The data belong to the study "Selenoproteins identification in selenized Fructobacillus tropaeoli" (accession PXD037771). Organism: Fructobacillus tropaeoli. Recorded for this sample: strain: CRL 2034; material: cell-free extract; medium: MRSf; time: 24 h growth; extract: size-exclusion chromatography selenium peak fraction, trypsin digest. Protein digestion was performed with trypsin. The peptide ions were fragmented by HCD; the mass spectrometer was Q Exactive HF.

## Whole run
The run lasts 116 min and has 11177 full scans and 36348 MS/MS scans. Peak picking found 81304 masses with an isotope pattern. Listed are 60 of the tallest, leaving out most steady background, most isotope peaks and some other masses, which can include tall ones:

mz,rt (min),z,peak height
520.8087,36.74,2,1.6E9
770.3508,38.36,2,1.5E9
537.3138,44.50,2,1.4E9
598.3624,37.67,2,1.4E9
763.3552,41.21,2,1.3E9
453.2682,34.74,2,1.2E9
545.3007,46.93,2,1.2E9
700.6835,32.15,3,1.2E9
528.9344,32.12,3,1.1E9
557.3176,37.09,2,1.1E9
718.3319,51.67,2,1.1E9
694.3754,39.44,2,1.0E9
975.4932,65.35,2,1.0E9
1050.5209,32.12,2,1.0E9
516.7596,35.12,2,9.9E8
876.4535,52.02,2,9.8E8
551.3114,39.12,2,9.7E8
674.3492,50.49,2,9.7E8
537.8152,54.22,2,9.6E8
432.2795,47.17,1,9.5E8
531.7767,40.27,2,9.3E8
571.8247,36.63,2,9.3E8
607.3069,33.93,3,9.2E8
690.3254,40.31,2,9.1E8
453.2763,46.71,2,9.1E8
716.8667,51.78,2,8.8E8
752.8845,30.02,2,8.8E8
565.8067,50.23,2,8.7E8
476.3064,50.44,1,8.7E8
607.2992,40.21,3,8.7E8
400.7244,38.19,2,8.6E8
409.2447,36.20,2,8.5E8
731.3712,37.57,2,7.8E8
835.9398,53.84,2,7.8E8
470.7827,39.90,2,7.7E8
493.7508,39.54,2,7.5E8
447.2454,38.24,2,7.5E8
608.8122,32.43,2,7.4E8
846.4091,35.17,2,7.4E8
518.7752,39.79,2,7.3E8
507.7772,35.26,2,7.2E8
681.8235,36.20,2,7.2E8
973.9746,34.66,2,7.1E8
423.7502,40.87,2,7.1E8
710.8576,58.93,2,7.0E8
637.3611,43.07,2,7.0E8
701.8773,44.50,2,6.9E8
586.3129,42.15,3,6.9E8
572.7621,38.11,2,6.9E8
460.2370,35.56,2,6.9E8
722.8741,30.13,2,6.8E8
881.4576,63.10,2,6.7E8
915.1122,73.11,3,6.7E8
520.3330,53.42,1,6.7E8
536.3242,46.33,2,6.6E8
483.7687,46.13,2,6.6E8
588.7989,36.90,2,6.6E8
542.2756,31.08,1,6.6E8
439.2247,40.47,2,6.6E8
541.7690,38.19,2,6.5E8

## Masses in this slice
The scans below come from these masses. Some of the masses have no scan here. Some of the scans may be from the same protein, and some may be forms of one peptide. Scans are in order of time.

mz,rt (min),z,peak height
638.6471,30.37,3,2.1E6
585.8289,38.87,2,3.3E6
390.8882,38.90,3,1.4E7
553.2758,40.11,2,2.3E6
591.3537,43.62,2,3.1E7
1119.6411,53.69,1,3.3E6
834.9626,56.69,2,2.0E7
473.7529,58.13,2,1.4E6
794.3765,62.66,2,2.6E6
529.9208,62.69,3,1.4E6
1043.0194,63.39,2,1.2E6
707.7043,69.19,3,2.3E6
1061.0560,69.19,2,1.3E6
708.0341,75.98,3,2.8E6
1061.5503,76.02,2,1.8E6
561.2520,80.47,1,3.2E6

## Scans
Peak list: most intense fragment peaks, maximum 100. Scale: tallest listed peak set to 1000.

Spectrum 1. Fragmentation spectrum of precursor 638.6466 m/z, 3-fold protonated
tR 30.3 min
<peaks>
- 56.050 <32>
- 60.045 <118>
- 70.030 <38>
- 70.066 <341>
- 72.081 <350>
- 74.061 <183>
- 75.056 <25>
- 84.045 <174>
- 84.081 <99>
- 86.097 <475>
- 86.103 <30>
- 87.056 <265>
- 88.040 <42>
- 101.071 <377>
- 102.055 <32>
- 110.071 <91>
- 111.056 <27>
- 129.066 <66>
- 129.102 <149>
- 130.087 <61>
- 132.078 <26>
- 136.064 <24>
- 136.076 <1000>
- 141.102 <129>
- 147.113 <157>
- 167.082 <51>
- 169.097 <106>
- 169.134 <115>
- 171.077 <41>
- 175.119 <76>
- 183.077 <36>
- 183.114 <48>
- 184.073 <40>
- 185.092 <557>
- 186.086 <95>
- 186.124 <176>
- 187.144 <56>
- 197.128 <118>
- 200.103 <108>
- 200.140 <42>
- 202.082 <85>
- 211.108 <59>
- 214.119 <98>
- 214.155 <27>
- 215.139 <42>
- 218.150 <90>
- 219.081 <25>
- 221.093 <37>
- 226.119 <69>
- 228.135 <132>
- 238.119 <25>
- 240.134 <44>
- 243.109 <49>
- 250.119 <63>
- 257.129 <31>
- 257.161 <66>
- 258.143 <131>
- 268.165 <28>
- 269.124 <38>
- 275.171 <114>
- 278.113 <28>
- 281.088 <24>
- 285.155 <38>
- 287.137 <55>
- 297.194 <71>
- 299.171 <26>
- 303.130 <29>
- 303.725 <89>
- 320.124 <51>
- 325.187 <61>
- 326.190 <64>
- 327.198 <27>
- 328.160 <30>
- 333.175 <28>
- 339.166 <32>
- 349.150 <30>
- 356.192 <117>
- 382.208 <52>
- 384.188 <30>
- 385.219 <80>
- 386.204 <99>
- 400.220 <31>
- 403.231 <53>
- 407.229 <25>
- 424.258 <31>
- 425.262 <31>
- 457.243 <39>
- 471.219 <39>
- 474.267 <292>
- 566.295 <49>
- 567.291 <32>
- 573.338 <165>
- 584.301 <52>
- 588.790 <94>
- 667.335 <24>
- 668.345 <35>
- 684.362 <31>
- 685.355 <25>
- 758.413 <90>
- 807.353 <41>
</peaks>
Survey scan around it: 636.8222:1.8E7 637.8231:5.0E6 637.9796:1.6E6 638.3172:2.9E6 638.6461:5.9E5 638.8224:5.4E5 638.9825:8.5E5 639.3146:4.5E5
Labelled peaks: -
Putative peptide: no confident match

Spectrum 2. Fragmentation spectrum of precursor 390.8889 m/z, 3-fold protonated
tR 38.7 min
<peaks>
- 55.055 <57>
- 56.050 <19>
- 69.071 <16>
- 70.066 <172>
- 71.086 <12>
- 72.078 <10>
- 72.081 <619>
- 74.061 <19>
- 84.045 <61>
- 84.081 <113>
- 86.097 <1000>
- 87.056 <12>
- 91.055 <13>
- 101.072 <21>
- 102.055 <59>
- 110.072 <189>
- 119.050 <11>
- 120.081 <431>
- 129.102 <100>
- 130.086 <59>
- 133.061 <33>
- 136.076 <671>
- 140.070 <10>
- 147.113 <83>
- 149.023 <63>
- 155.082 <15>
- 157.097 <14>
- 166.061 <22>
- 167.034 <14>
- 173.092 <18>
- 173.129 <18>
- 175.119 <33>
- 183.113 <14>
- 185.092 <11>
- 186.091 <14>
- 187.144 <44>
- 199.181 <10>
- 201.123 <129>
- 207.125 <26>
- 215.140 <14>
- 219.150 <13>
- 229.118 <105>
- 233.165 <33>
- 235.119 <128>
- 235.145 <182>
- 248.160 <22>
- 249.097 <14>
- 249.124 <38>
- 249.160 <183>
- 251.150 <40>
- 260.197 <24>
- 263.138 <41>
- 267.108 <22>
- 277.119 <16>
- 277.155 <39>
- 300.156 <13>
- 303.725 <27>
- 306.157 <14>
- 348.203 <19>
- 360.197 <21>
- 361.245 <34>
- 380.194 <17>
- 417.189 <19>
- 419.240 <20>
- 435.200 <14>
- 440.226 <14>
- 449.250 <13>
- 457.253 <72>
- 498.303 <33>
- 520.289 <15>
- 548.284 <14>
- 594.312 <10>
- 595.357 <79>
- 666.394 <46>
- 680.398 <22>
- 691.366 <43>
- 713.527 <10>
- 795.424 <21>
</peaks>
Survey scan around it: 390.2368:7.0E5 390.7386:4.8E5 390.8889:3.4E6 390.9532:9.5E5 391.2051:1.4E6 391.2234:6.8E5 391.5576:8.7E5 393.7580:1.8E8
Labelled peaks:
  70.066 immonium P
  72.081 immonium V
  74.061 y1++
  84.045 immonium E-H2O
  84.081 immonium K-NH3
  86.097 immonium L/I
  102.055 immonium E
  110.072 immonium H
  129.102 y1-H2O
  130.086 y1-NH3
  136.076 immonium Y
  147.113 y1
  187.144 int LT-CO
  201.123 int VE-CO
  207.125 int PH-CO
  215.140 int LT
  229.118 int VE
  235.119 int PH
  235.145 int YV-CO
  248.160 y2
  249.160 a2
  251.150 int HL
  263.138 int YV
  277.155 b2
  300.156 int VEA
  306.157 int APH
  348.203 int PHL
  361.245 y3
  419.240 int APHL
  435.200 int EAPH
  449.250 int PHLT
  498.303 y4
  595.357 y5
  666.394 y6
Putative peptide: LYVEAPHLTK
Reliability: near certain, 99%
Runners-up: n/a
From: ATPase component (YhaQ) (R53137_KAKDMLNK_01394, A0ABN9Z328)

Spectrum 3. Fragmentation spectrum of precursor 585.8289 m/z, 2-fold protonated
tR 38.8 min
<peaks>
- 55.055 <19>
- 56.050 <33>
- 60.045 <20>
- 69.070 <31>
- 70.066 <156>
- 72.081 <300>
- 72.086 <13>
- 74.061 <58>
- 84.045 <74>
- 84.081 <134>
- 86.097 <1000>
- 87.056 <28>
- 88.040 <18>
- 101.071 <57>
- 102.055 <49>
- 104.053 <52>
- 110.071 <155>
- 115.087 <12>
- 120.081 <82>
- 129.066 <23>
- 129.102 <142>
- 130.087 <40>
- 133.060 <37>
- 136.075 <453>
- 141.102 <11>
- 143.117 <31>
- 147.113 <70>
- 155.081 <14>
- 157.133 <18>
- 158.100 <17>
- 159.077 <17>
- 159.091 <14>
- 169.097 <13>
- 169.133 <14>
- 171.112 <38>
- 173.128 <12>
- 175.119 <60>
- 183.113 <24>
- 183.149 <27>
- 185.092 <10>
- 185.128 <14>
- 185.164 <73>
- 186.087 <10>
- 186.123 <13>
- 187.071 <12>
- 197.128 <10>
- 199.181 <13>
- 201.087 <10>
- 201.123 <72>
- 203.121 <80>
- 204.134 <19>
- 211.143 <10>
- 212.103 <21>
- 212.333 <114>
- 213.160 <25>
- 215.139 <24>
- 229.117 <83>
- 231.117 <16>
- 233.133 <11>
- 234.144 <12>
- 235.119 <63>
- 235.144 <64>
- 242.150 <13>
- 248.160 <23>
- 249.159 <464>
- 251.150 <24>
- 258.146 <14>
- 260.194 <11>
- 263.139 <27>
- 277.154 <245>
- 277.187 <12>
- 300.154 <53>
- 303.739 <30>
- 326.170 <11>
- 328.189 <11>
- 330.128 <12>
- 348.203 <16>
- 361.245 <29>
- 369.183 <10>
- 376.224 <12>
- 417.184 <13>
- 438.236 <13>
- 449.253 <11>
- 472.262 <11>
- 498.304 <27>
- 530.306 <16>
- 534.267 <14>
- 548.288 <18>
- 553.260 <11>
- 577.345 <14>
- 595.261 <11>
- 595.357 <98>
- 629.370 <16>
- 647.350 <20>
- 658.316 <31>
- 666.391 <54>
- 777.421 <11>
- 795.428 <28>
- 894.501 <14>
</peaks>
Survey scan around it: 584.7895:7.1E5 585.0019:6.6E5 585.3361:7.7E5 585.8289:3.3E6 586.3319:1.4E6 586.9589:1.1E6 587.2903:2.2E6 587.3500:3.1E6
Same neutral mass as scan 2, at another charge and at about the same time. Shared peaks include scan 2's b2, y1, y2, y3, y4, y5 and y6.
Labelled peaks:
  70.066 immonium P
  72.081 immonium V
  74.061 immonium T
  84.045 immonium E-H2O
  84.081 immonium K-NH3
  86.097 immonium L/I
  102.055 immonium E
  110.071 immonium H
  129.102 y1-H2O
  130.087 y1-NH3
  136.075 immonium Y
  141.102 int AP-CO
  147.113 y1
  169.097 int AP
  197.128 int LT-H2O
  201.087 int EA
  201.123 int VE-CO
  215.139 int LT
  229.117 int VE
  235.119 int PH
  235.144 int YV-CO
  248.160 y2
  249.159 a2
  251.150 int HL
  263.139 int YV
  277.154 b2
  300.154 int VEA
  348.203 int PHL
  361.245 y3
  376.224 b3
  449.253 int PHLT
  498.304 y4
  577.345 y5-H2O
  595.357 y5
  666.391 y6
  777.421 y7-H2O
  795.428 y7
  894.501 y8
Putative peptide: LYVEAPHLTK
Reliability: near certain, 99%
Runners-up: n/a
From: ATPase component (YhaQ) (R53137_KAKDMLNK_01394, A0ABN9Z328)

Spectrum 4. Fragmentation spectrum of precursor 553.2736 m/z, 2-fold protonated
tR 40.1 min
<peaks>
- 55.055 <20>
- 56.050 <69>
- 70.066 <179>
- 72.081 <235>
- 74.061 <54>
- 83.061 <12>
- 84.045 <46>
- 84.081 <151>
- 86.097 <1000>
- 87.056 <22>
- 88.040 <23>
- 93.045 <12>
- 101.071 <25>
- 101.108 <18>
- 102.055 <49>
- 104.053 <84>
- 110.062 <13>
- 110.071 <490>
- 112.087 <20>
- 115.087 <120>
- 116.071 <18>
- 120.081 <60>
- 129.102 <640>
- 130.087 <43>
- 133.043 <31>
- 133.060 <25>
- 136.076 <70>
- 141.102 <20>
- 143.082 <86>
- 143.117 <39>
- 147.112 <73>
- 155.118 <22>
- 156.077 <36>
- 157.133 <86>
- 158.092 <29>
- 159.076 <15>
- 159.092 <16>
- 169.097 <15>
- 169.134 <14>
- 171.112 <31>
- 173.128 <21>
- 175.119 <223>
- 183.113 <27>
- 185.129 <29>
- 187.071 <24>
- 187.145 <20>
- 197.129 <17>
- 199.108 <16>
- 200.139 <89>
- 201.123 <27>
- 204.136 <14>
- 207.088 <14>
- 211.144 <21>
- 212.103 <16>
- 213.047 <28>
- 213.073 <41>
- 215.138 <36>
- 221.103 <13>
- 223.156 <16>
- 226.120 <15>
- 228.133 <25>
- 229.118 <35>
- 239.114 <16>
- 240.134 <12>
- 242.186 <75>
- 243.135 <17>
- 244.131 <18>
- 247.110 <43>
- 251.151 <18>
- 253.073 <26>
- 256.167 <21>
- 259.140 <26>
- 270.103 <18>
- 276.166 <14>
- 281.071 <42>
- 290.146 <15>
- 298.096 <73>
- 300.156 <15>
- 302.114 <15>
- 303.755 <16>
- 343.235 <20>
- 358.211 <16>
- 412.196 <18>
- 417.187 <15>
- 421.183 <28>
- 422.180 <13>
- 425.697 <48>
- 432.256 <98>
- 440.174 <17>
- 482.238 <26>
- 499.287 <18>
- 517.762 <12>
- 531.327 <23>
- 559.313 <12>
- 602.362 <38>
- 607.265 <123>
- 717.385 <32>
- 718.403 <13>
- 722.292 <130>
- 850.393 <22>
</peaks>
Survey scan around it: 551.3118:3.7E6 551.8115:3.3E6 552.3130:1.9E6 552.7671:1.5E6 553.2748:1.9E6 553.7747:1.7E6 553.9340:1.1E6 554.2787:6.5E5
Labelled peaks:
  84.081 immonium K-NH3
  86.097 immonium L/I
  88.040 immonium D
  101.108 immonium K
  104.053 immonium M
  112.087 immonium R-NH3
  115.087 a2
  143.082 b2
  158.092 y1-NH3
  159.092 immonium W
  175.119 y1
  256.167 b3
  290.146 y2
  417.187 y6-NH3++
  421.183 y3
  425.697 y6++
  482.238 y7++
  499.287 b5
  517.762 y8++
  607.265 y4
  722.292 y5
  850.393 y6
Putative peptide: AALKDWMDR
Reliability: very likely, 90%
Runners-up: n/a
From: a variant or close relative of ATPase component (YhaQ) (R53137_KAKDMLNK_01394, A0ABN9Z328)

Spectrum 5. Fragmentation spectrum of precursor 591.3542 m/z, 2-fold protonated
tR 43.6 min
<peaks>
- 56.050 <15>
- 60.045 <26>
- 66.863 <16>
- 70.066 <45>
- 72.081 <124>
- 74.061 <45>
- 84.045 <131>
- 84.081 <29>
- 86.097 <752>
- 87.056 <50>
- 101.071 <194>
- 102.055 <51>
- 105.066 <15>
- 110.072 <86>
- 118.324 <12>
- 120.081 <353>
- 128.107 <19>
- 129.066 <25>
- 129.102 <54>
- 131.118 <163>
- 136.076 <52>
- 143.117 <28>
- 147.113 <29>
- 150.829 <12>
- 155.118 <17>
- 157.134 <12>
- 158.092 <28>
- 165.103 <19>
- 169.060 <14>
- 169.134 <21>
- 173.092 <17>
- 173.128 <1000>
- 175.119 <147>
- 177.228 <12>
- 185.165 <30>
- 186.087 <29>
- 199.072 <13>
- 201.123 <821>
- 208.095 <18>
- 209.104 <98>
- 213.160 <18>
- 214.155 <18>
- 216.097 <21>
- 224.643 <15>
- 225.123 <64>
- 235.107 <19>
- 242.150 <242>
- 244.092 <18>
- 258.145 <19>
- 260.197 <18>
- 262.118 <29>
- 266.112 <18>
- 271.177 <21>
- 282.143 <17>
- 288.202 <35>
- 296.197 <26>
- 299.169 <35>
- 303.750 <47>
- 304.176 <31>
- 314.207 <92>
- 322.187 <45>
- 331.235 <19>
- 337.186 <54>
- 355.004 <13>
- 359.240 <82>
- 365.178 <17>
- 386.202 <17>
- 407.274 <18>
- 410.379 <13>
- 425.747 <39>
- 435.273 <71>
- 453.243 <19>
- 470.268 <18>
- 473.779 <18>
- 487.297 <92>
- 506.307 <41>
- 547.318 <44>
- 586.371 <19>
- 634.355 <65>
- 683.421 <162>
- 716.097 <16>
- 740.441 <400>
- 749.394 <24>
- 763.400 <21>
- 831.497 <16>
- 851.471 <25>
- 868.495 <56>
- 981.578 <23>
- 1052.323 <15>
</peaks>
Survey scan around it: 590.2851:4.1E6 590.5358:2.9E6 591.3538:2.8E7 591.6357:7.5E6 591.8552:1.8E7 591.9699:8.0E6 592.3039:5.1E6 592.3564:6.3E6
Labelled peaks:
  70.066 immonium P
  72.081 immonium V
  74.061 a1
  84.045 immonium Q-NH3
  86.097 immonium L/I
  101.071 immonium Q
  158.092 y1-NH3
  173.128 a2
  175.119 y1
  185.165 int VL-CO
  186.087 int QG
  201.123 b2
  213.160 int VL
  214.155 int LQ-CO
  242.150 int LQ
  271.177 y2-NH3
  288.202 y2
  296.197 b3-H2O
  299.169 int LQG
  314.207 b3
  359.240 y3
  470.268 y4-NH3
  487.297 y4
  586.371 y5
  683.421 y6
  740.441 y7
  851.471 y8-NH3
  868.495 y8
  981.578 y9
Putative peptide: TVLQGPVQAIR
Reliability: near certain, 99%
Runners-up: n/a
From: ATPase component (YhaQ) (R53137_KAKDMLNK_01394, A0ABN9Z328)
Likely co-fragmented peptide: HALLAQDFNESGTTIR, charge 3, m/z 591.64; its peaks: b2 209.104, b3 322.187, b4 435.273, b5 506.307, y5 547.318, y6 634.355, b7 749.394

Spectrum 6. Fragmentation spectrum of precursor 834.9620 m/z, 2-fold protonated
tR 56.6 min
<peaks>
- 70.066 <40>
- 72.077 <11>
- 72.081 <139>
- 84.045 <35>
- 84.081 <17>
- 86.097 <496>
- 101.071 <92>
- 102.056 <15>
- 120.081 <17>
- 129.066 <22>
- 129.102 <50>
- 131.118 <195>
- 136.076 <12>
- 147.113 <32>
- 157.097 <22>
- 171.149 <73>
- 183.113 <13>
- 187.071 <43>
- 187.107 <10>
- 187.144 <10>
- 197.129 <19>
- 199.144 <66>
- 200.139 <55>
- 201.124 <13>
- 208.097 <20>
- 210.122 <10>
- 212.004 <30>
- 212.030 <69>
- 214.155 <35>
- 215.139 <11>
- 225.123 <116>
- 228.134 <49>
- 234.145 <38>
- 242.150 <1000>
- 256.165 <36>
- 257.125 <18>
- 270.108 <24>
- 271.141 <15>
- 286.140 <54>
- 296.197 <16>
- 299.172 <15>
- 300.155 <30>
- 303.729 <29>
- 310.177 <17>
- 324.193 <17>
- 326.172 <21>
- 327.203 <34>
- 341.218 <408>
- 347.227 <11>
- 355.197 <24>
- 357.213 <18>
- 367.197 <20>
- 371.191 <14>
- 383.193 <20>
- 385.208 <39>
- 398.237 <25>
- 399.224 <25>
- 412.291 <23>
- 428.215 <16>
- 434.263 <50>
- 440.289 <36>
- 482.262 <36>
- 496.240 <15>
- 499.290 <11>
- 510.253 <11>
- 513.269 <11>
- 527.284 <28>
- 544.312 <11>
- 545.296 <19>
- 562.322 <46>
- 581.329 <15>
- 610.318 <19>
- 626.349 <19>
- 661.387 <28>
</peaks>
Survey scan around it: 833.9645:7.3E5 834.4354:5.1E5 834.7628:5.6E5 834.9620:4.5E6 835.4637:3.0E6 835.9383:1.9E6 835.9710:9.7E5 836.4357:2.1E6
Labelled peaks:
  70.066 immonium P
  72.081 immonium V
  84.045 immonium E-H2O
  84.081 immonium K-NH3
  86.097 immonium L/I
  101.071 immonium Q
  102.056 immonium E
  129.102 y1-H2O
  147.113 y1
  157.097 int VG
  171.149 int VV-CO
  183.113 int SL-H2O
  187.071 int GE
  199.144 int VV
  200.139 int QV-CO
  201.124 int SL
  214.155 a2
  225.123 b2-NH3
  228.134 int QV
  234.145 y2
  242.150 b2
  256.165 int VVG
  270.108 int PGD
  286.140 int VGE
  324.193 b3-NH3
  327.203 int QVV
  341.218 b3
  347.227 y3
  383.193 int VGEP
  385.208 int VVGE
  412.291 a4
  434.263 y4
  440.289 b4
  482.262 int PGDLV
  544.312 y5-H2O
  545.296 y5-NH3
  562.322 y5
  610.318 int PGDLVQ
  626.349 b6
  661.387 y6
Putative peptide: LQVVGEPGDLVQSLSK
Reliability: near certain, 99%
Runners-up: n/a
From: ATPase component (YhaQ) (R53137_KAKDMLNK_01394, A0ABN9Z328)

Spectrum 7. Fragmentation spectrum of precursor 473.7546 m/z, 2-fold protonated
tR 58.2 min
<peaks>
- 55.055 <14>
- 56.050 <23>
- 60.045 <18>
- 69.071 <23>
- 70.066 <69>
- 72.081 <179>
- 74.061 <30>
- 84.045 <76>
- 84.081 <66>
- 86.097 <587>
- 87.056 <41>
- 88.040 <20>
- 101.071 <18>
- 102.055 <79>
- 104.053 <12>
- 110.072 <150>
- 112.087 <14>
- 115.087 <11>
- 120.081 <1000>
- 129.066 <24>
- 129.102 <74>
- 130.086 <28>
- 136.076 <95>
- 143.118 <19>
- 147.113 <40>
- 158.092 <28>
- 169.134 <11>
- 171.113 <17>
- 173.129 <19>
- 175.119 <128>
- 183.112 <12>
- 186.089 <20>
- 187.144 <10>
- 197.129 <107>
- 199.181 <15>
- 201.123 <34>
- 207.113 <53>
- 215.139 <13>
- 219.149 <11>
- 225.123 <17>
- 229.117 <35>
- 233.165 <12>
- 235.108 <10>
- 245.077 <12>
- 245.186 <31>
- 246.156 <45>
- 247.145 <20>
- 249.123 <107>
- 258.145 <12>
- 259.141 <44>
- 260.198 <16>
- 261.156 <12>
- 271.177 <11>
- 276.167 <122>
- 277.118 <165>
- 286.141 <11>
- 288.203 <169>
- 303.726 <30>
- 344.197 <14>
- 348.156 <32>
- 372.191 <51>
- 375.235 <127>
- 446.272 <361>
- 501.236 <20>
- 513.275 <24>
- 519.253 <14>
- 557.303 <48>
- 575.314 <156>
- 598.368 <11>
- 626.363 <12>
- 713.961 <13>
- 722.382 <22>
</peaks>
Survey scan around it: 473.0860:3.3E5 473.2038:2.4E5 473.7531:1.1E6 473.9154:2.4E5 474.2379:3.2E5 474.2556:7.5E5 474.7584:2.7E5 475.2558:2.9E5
Labelled peaks:
  72.081 immonium V
  74.061 immonium T
  84.045 a1
  86.097 immonium L/I
  101.071 immonium Q
  102.055 immonium E
  112.087 immonium R-NH3
  120.081 immonium F
  143.118 int AV-CO
  158.092 y1-NH3
  171.113 int AV
  173.129 int VT-CO
  175.119 y1
  183.112 int VT-H2O
  197.129 a2
  201.123 int VT
  207.113 b2-H2O
  225.123 b2
  249.123 int FE-CO
  259.141 y2-NH3
  276.167 y2
  277.118 int FE
  344.197 a3
  348.156 int FEA
  372.191 b3
  375.235 y3
  446.272 y4
  501.236 b4
  557.303 y5-H2O
  575.314 y5
  722.382 y6
Putative peptide: [-17.0265]-QIFEAVTR
Reliability: near certain, 99%
Runners-up: n/a
From: ATPase component (YhaQ) (R53137_KAKDMLNK_01394, A0ABN9Z328)

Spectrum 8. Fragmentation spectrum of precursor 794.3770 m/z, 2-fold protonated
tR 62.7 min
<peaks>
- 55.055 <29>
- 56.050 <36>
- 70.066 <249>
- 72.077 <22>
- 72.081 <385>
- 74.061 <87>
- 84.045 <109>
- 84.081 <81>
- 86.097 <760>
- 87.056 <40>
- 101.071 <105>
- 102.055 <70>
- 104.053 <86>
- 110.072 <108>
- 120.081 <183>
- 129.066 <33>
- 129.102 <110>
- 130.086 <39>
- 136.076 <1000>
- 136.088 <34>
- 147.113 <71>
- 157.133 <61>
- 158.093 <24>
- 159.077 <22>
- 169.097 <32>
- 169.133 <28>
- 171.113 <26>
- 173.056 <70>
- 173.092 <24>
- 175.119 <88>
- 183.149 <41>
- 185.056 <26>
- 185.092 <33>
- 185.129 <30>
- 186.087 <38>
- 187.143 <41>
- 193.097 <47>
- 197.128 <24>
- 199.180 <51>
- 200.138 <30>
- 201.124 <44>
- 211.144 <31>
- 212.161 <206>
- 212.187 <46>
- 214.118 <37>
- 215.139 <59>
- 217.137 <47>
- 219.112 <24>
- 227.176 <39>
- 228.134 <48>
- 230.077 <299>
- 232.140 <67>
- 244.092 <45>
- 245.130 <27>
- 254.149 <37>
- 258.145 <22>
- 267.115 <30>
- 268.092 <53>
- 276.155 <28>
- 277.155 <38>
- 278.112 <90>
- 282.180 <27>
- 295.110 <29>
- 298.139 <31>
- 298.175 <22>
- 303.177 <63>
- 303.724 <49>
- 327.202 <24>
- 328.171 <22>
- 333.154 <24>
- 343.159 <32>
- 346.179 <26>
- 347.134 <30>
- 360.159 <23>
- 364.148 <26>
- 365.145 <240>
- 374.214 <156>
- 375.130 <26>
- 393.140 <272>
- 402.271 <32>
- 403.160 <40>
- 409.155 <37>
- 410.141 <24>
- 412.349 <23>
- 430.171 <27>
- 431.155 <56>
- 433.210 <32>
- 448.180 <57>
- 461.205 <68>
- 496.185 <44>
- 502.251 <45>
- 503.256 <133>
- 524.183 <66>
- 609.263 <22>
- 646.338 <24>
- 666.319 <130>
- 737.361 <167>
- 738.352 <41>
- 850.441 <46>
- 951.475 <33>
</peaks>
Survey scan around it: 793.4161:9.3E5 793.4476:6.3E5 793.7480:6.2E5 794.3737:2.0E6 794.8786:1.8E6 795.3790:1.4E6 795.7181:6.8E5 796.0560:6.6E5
Labelled peaks:
  74.061 immonium T
  84.045 immonium E-H2O
  86.097 immonium L/I
  101.071 int AG-CO
  102.055 immonium E
  104.053 immonium M
  129.066 int AG
  136.076 immonium Y
  157.133 int LA-CO
  158.093 y1-NH3
  173.056 b2
  175.119 y1
  185.129 int LA
  187.143 int LT-CO
  197.128 int LT-H2O
  215.139 int LT
  217.137 int ML-CO
  230.077 b3
  232.140 y2
  245.130 int ML
  267.115 int YM-CO
  278.112 int GGY
  295.110 int YM
  303.177 y3
  328.171 int MLT-H2O
  346.179 int MLT
  364.148 int AYE
  365.145 a4
  374.214 y4
  375.130 b4-H2O
  393.140 b4
  409.155 int GGYM
  496.185 a5
  503.256 y5
  524.183 b5
  666.319 y6
  737.361 y7
  850.441 y8
Putative peptide: DGGYMLTLAYEAAGR
Reliability: near certain, 99%
Runners-up: n/a
From: ATPase component (YhaQ) (R53137_KAKDMLNK_01394, A0ABN9Z328)

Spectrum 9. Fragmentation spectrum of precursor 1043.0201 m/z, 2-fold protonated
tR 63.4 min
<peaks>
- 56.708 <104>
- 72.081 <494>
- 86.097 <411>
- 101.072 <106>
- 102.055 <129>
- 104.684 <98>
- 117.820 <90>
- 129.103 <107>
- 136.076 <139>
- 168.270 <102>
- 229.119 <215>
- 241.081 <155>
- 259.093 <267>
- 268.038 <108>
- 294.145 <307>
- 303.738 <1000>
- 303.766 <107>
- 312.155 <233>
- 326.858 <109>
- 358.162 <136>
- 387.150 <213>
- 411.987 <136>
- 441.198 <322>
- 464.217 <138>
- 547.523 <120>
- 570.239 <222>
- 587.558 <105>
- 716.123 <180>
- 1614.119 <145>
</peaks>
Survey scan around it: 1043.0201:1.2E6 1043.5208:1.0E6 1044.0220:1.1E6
Labelled peaks:
  72.081 immonium V
  86.097 immonium L/I
  101.072 immonium Q
  102.055 immonium E
  129.103 y1-H2O
  136.076 immonium Y
  294.145 b3-H2O
  312.155 b3
  358.162 int VEE
  387.150 int EEQ
  441.198 b4
  464.217 y4
  570.239 b5
Putative peptide: [-17.0265]-QTVEEQVVYLAQLHGMEK
Reliability: toss-up, 60%
Runners-up: n/a
From: ATPase component (YhaQ) (R53137_KAKDMLNK_01394, A0ABN9Z328), if the peptide is right

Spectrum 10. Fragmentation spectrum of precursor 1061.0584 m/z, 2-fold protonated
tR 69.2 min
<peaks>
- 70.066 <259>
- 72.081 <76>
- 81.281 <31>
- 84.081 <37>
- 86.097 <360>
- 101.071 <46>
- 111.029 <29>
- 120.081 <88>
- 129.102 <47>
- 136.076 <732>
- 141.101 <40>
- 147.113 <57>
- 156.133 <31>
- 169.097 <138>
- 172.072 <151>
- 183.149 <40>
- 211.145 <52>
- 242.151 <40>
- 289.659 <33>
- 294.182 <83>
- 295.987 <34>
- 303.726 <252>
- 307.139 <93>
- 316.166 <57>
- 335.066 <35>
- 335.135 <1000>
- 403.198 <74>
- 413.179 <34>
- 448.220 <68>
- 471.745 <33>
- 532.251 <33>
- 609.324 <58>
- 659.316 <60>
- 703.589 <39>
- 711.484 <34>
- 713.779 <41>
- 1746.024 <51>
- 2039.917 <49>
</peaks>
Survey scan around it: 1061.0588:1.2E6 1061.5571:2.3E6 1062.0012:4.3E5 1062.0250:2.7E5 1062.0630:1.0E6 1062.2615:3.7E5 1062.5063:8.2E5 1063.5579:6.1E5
Labelled peaks:
  70.066 immonium P
  84.081 immonium K-NH3
  86.097 immonium L/I
  101.071 immonium Q
  120.081 immonium F
  129.102 y1-H2O
  136.076 immonium Y
  141.101 int PA-CO
  147.113 y1
  169.097 int PA
  172.072 b2
  183.149 int IP-CO
  211.145 int IP
  294.182 y2
  307.139 a3
  316.166 int PAF
  335.135 b3
  403.198 int PAFS
  448.220 b4
  609.324 int PPTLAE
  659.316 int PAFSQQ
Putative peptide: NGYIPAFSQQPPTLAEIFK
Reliability: very likely, 90%
Runners-up: n/a
From: ATPase component (YhaQ) (R53137_KAKDMLNK_01394, A0ABN9Z328)

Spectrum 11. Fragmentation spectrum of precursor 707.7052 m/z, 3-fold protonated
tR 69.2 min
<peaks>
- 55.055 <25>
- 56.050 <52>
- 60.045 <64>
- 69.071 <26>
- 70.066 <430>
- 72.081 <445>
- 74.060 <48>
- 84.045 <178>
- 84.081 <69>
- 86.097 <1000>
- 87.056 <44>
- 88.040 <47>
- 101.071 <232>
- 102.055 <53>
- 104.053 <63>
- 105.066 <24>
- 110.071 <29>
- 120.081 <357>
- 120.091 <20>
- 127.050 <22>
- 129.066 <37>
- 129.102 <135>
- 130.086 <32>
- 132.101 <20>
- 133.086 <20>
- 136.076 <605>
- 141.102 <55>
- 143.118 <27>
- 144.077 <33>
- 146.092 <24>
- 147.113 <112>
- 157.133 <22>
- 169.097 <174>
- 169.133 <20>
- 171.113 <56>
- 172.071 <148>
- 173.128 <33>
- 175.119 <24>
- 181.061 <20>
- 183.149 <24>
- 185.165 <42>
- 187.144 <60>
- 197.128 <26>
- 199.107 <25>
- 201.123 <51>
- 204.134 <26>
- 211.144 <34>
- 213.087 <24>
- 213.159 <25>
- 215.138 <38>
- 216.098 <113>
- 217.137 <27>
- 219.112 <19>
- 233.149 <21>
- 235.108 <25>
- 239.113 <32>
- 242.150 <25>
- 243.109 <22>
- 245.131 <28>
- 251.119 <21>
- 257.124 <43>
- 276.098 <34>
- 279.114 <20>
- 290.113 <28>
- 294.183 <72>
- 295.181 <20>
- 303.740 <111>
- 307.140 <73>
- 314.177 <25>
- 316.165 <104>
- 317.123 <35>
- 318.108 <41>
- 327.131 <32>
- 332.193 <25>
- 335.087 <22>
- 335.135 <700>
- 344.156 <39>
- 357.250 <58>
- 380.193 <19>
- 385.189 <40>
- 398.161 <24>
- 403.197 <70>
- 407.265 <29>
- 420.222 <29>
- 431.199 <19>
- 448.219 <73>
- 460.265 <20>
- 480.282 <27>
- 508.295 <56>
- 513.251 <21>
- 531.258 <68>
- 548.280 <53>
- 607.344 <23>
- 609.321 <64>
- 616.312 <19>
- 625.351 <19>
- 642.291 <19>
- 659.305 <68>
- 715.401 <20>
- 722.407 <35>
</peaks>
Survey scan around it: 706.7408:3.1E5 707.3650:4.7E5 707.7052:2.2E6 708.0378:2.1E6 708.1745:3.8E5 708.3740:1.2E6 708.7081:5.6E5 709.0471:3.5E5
The same neutral mass as scan 10, in a different charge state and at about the same time. Shared peaks include that scan's b2, b3, b4, y1 and y2.
Labelled peaks:
  60.045 immonium S
  70.066 immonium P
  74.060 y1++
  84.045 immonium E-H2O
  84.081 immonium K-NH3
  86.097 immonium L/I
  87.056 a1
  101.071 immonium Q
  102.055 immonium E
  120.081 immonium F
  129.102 y1-H2O
  130.086 y1-NH3
  136.076 immonium Y
  141.102 int PA-CO
  144.077 a2
  147.113 y1
  169.097 int PA
  171.113 int PT-CO
  172.071 b2
  183.149 int IP-CO
  187.144 int TL-CO
  197.128 int TL-H2O
  199.107 int PT
  204.134 y3++
  211.144 int IP
  215.138 int TL
  216.098 int SQ
  219.112 int AF
  235.108 int FS
  257.124 int QQ
  294.183 y2
  307.140 a3
  316.165 int PAF
  317.123 b3-H2O
  318.108 b3-NH3
  335.135 b3
  344.156 int SQQ
  403.197 int PAFS
  407.265 y3
  420.222 a4
  448.219 b4
  480.282 int PPTLA
  508.295 y9++
  531.258 int PAFSQ
  607.344 y5
  609.321 int PPTLAE
  616.312 b6
  625.351 int PTLAEI
Putative peptide: NGYIPAFSQQPPTLAEIFK
Reliability: near certain, 99%
Runners-up: n/a
From: ATPase component (YhaQ) (R53137_KAKDMLNK_01394, A0ABN9Z328)

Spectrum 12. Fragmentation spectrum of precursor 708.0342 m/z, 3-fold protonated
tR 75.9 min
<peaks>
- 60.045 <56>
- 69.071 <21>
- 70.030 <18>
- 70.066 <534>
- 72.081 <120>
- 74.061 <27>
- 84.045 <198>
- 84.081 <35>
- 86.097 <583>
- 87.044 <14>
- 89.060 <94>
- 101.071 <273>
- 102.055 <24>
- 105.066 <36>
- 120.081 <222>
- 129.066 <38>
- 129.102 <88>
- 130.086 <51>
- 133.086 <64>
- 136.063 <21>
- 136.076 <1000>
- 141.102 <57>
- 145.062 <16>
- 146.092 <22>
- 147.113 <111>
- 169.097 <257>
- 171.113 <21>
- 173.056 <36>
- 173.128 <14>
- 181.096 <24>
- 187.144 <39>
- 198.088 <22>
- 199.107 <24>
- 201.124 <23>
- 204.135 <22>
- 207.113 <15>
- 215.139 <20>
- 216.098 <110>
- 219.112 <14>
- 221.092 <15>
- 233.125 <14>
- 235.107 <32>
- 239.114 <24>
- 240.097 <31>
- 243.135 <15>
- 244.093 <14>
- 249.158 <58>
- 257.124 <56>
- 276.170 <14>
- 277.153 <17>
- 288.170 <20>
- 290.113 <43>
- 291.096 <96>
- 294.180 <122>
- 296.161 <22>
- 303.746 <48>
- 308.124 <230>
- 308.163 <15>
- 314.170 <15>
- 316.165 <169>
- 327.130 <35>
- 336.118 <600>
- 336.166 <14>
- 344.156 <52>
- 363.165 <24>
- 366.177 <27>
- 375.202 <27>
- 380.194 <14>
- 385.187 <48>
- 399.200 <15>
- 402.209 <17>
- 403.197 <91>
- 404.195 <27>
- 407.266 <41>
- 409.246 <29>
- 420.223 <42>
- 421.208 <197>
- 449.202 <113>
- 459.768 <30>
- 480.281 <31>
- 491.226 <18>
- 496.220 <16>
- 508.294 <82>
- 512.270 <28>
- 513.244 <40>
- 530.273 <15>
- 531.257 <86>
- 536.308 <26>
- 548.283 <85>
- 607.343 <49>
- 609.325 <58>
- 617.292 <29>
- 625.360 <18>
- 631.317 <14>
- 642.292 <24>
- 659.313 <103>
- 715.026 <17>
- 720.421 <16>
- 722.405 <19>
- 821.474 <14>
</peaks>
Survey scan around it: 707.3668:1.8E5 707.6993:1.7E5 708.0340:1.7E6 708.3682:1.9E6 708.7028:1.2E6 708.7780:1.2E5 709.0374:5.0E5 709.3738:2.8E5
Against scan 10, the neutral mass is about 0.98 Da heavier. The peaks in common include scan 10's y1 and y2. Moved by the same mass: that scan's b2 to 173.056, b3 to 336.118, b4 to 449.202.
Labelled peaks:
  60.045 immonium S
  70.066 immonium P
  74.061 y1++
  84.045 immonium E-H2O
  84.081 immonium K-NH3
  86.097 immonium L/I
  101.071 immonium Q
  102.055 immonium E
  120.081 immonium F
  129.102 y1-H2O
  130.086 y1-NH3
  136.076 immonium Y
  141.102 int PA-CO
  145.062 a2
  147.113 y1
  169.097 int PA
  171.113 int PT-CO
  173.056 b2
  181.096 int PT-H2O
  187.144 int TL-CO
  198.088 int SQ-H2O
  199.107 int PT
  204.135 y3++
  207.113 int FS-CO
  215.139 int TL
  216.098 int SQ
  219.112 int AF
  221.092 int GY
  235.107 int FS
  243.135 int EI
  257.124 int QQ
  276.170 y2-H2O
  277.153 y2-NH3
  294.180 y2
  296.161 int PPT
  308.124 a3
  314.170 int LAE
  316.165 int PAF
  336.118 b3
  344.156 int SQQ
  363.165 int FSQ
  403.197 int PAFS
  407.266 y3
  409.246 int PPTL
  421.208 a4
  449.202 b4
  459.768 y8++
  480.281 int PPTLA
  491.226 int FSQQ
  508.294 y9++
  512.270 int PTLAE
  531.257 int PAFSQ
  536.308 y4
  607.343 y5
  609.325 int PPTLAE
  617.292 b6
  659.313 int PAFSQQ
  720.421 y6
  821.474 y7
Putative peptide: N[+0.9840]GYIPAFSQQPPTLAEIFK
Reliability: near certain, 98%
Runners-up: n/a
From: ATPase component (YhaQ) (R53137_KAKDMLNK_01394, A0ABN9Z328)

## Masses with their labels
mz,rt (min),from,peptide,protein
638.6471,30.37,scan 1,unknown,-
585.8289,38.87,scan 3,LYVEAPHLTK,ATPase component (YhaQ) (A0ABN9Z328)
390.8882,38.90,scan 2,LYVEAPHLTK,ATPase component (YhaQ) (A0ABN9Z328)
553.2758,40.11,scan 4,AALKDWMDR,a variant or close relative of ATPase component (YhaQ) (A0ABN9Z328)
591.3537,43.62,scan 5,TVLQGPVQAIR,ATPase component (YhaQ) (A0ABN9Z328)
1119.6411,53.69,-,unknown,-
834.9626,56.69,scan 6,LQVVGEPGDLVQSLSK,ATPase component (YhaQ) (A0ABN9Z328)
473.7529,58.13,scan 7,[-17.0265]-QIFEAVTR,ATPase component (YhaQ) (A0ABN9Z328)
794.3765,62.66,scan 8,DGGYMLTLAYEAAGR,ATPase component (YhaQ) (A0ABN9Z328)
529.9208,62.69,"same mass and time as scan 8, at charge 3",DGGYMLTLAYEAAGR,ATPase component (YhaQ) (A0ABN9Z328)
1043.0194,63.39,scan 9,[-17.0265]-QTVEEQVVYLAQLHGMEK (uncertain),"ATPase component (YhaQ) (A0ABN9Z328), if the peptide is right"
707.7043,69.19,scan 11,NGYIPAFSQQPPTLAEIFK,ATPase component (YhaQ) (A0ABN9Z328)
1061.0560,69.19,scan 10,NGYIPAFSQQPPTLAEIFK,ATPase component (YhaQ) (A0ABN9Z328)
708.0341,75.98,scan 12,N[+0.9840]GYIPAFSQQPPTLAEIFK,ATPase component (YhaQ) (A0ABN9Z328)
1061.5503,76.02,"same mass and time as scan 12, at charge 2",N[+0.9840]GYIPAFSQQPPTLAEIFK,ATPase component (YhaQ) (A0ABN9Z328)
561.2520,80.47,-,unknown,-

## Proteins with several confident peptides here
- Scans 2, 3, 4, 5, 6, 7, 8, 10, 11 and 12: 7 peptides of ATPase component (YhaQ) (R53137_KAKDMLNK_01394, A0ABN9Z328) or of its close relatives. Scan 9 may belong here too.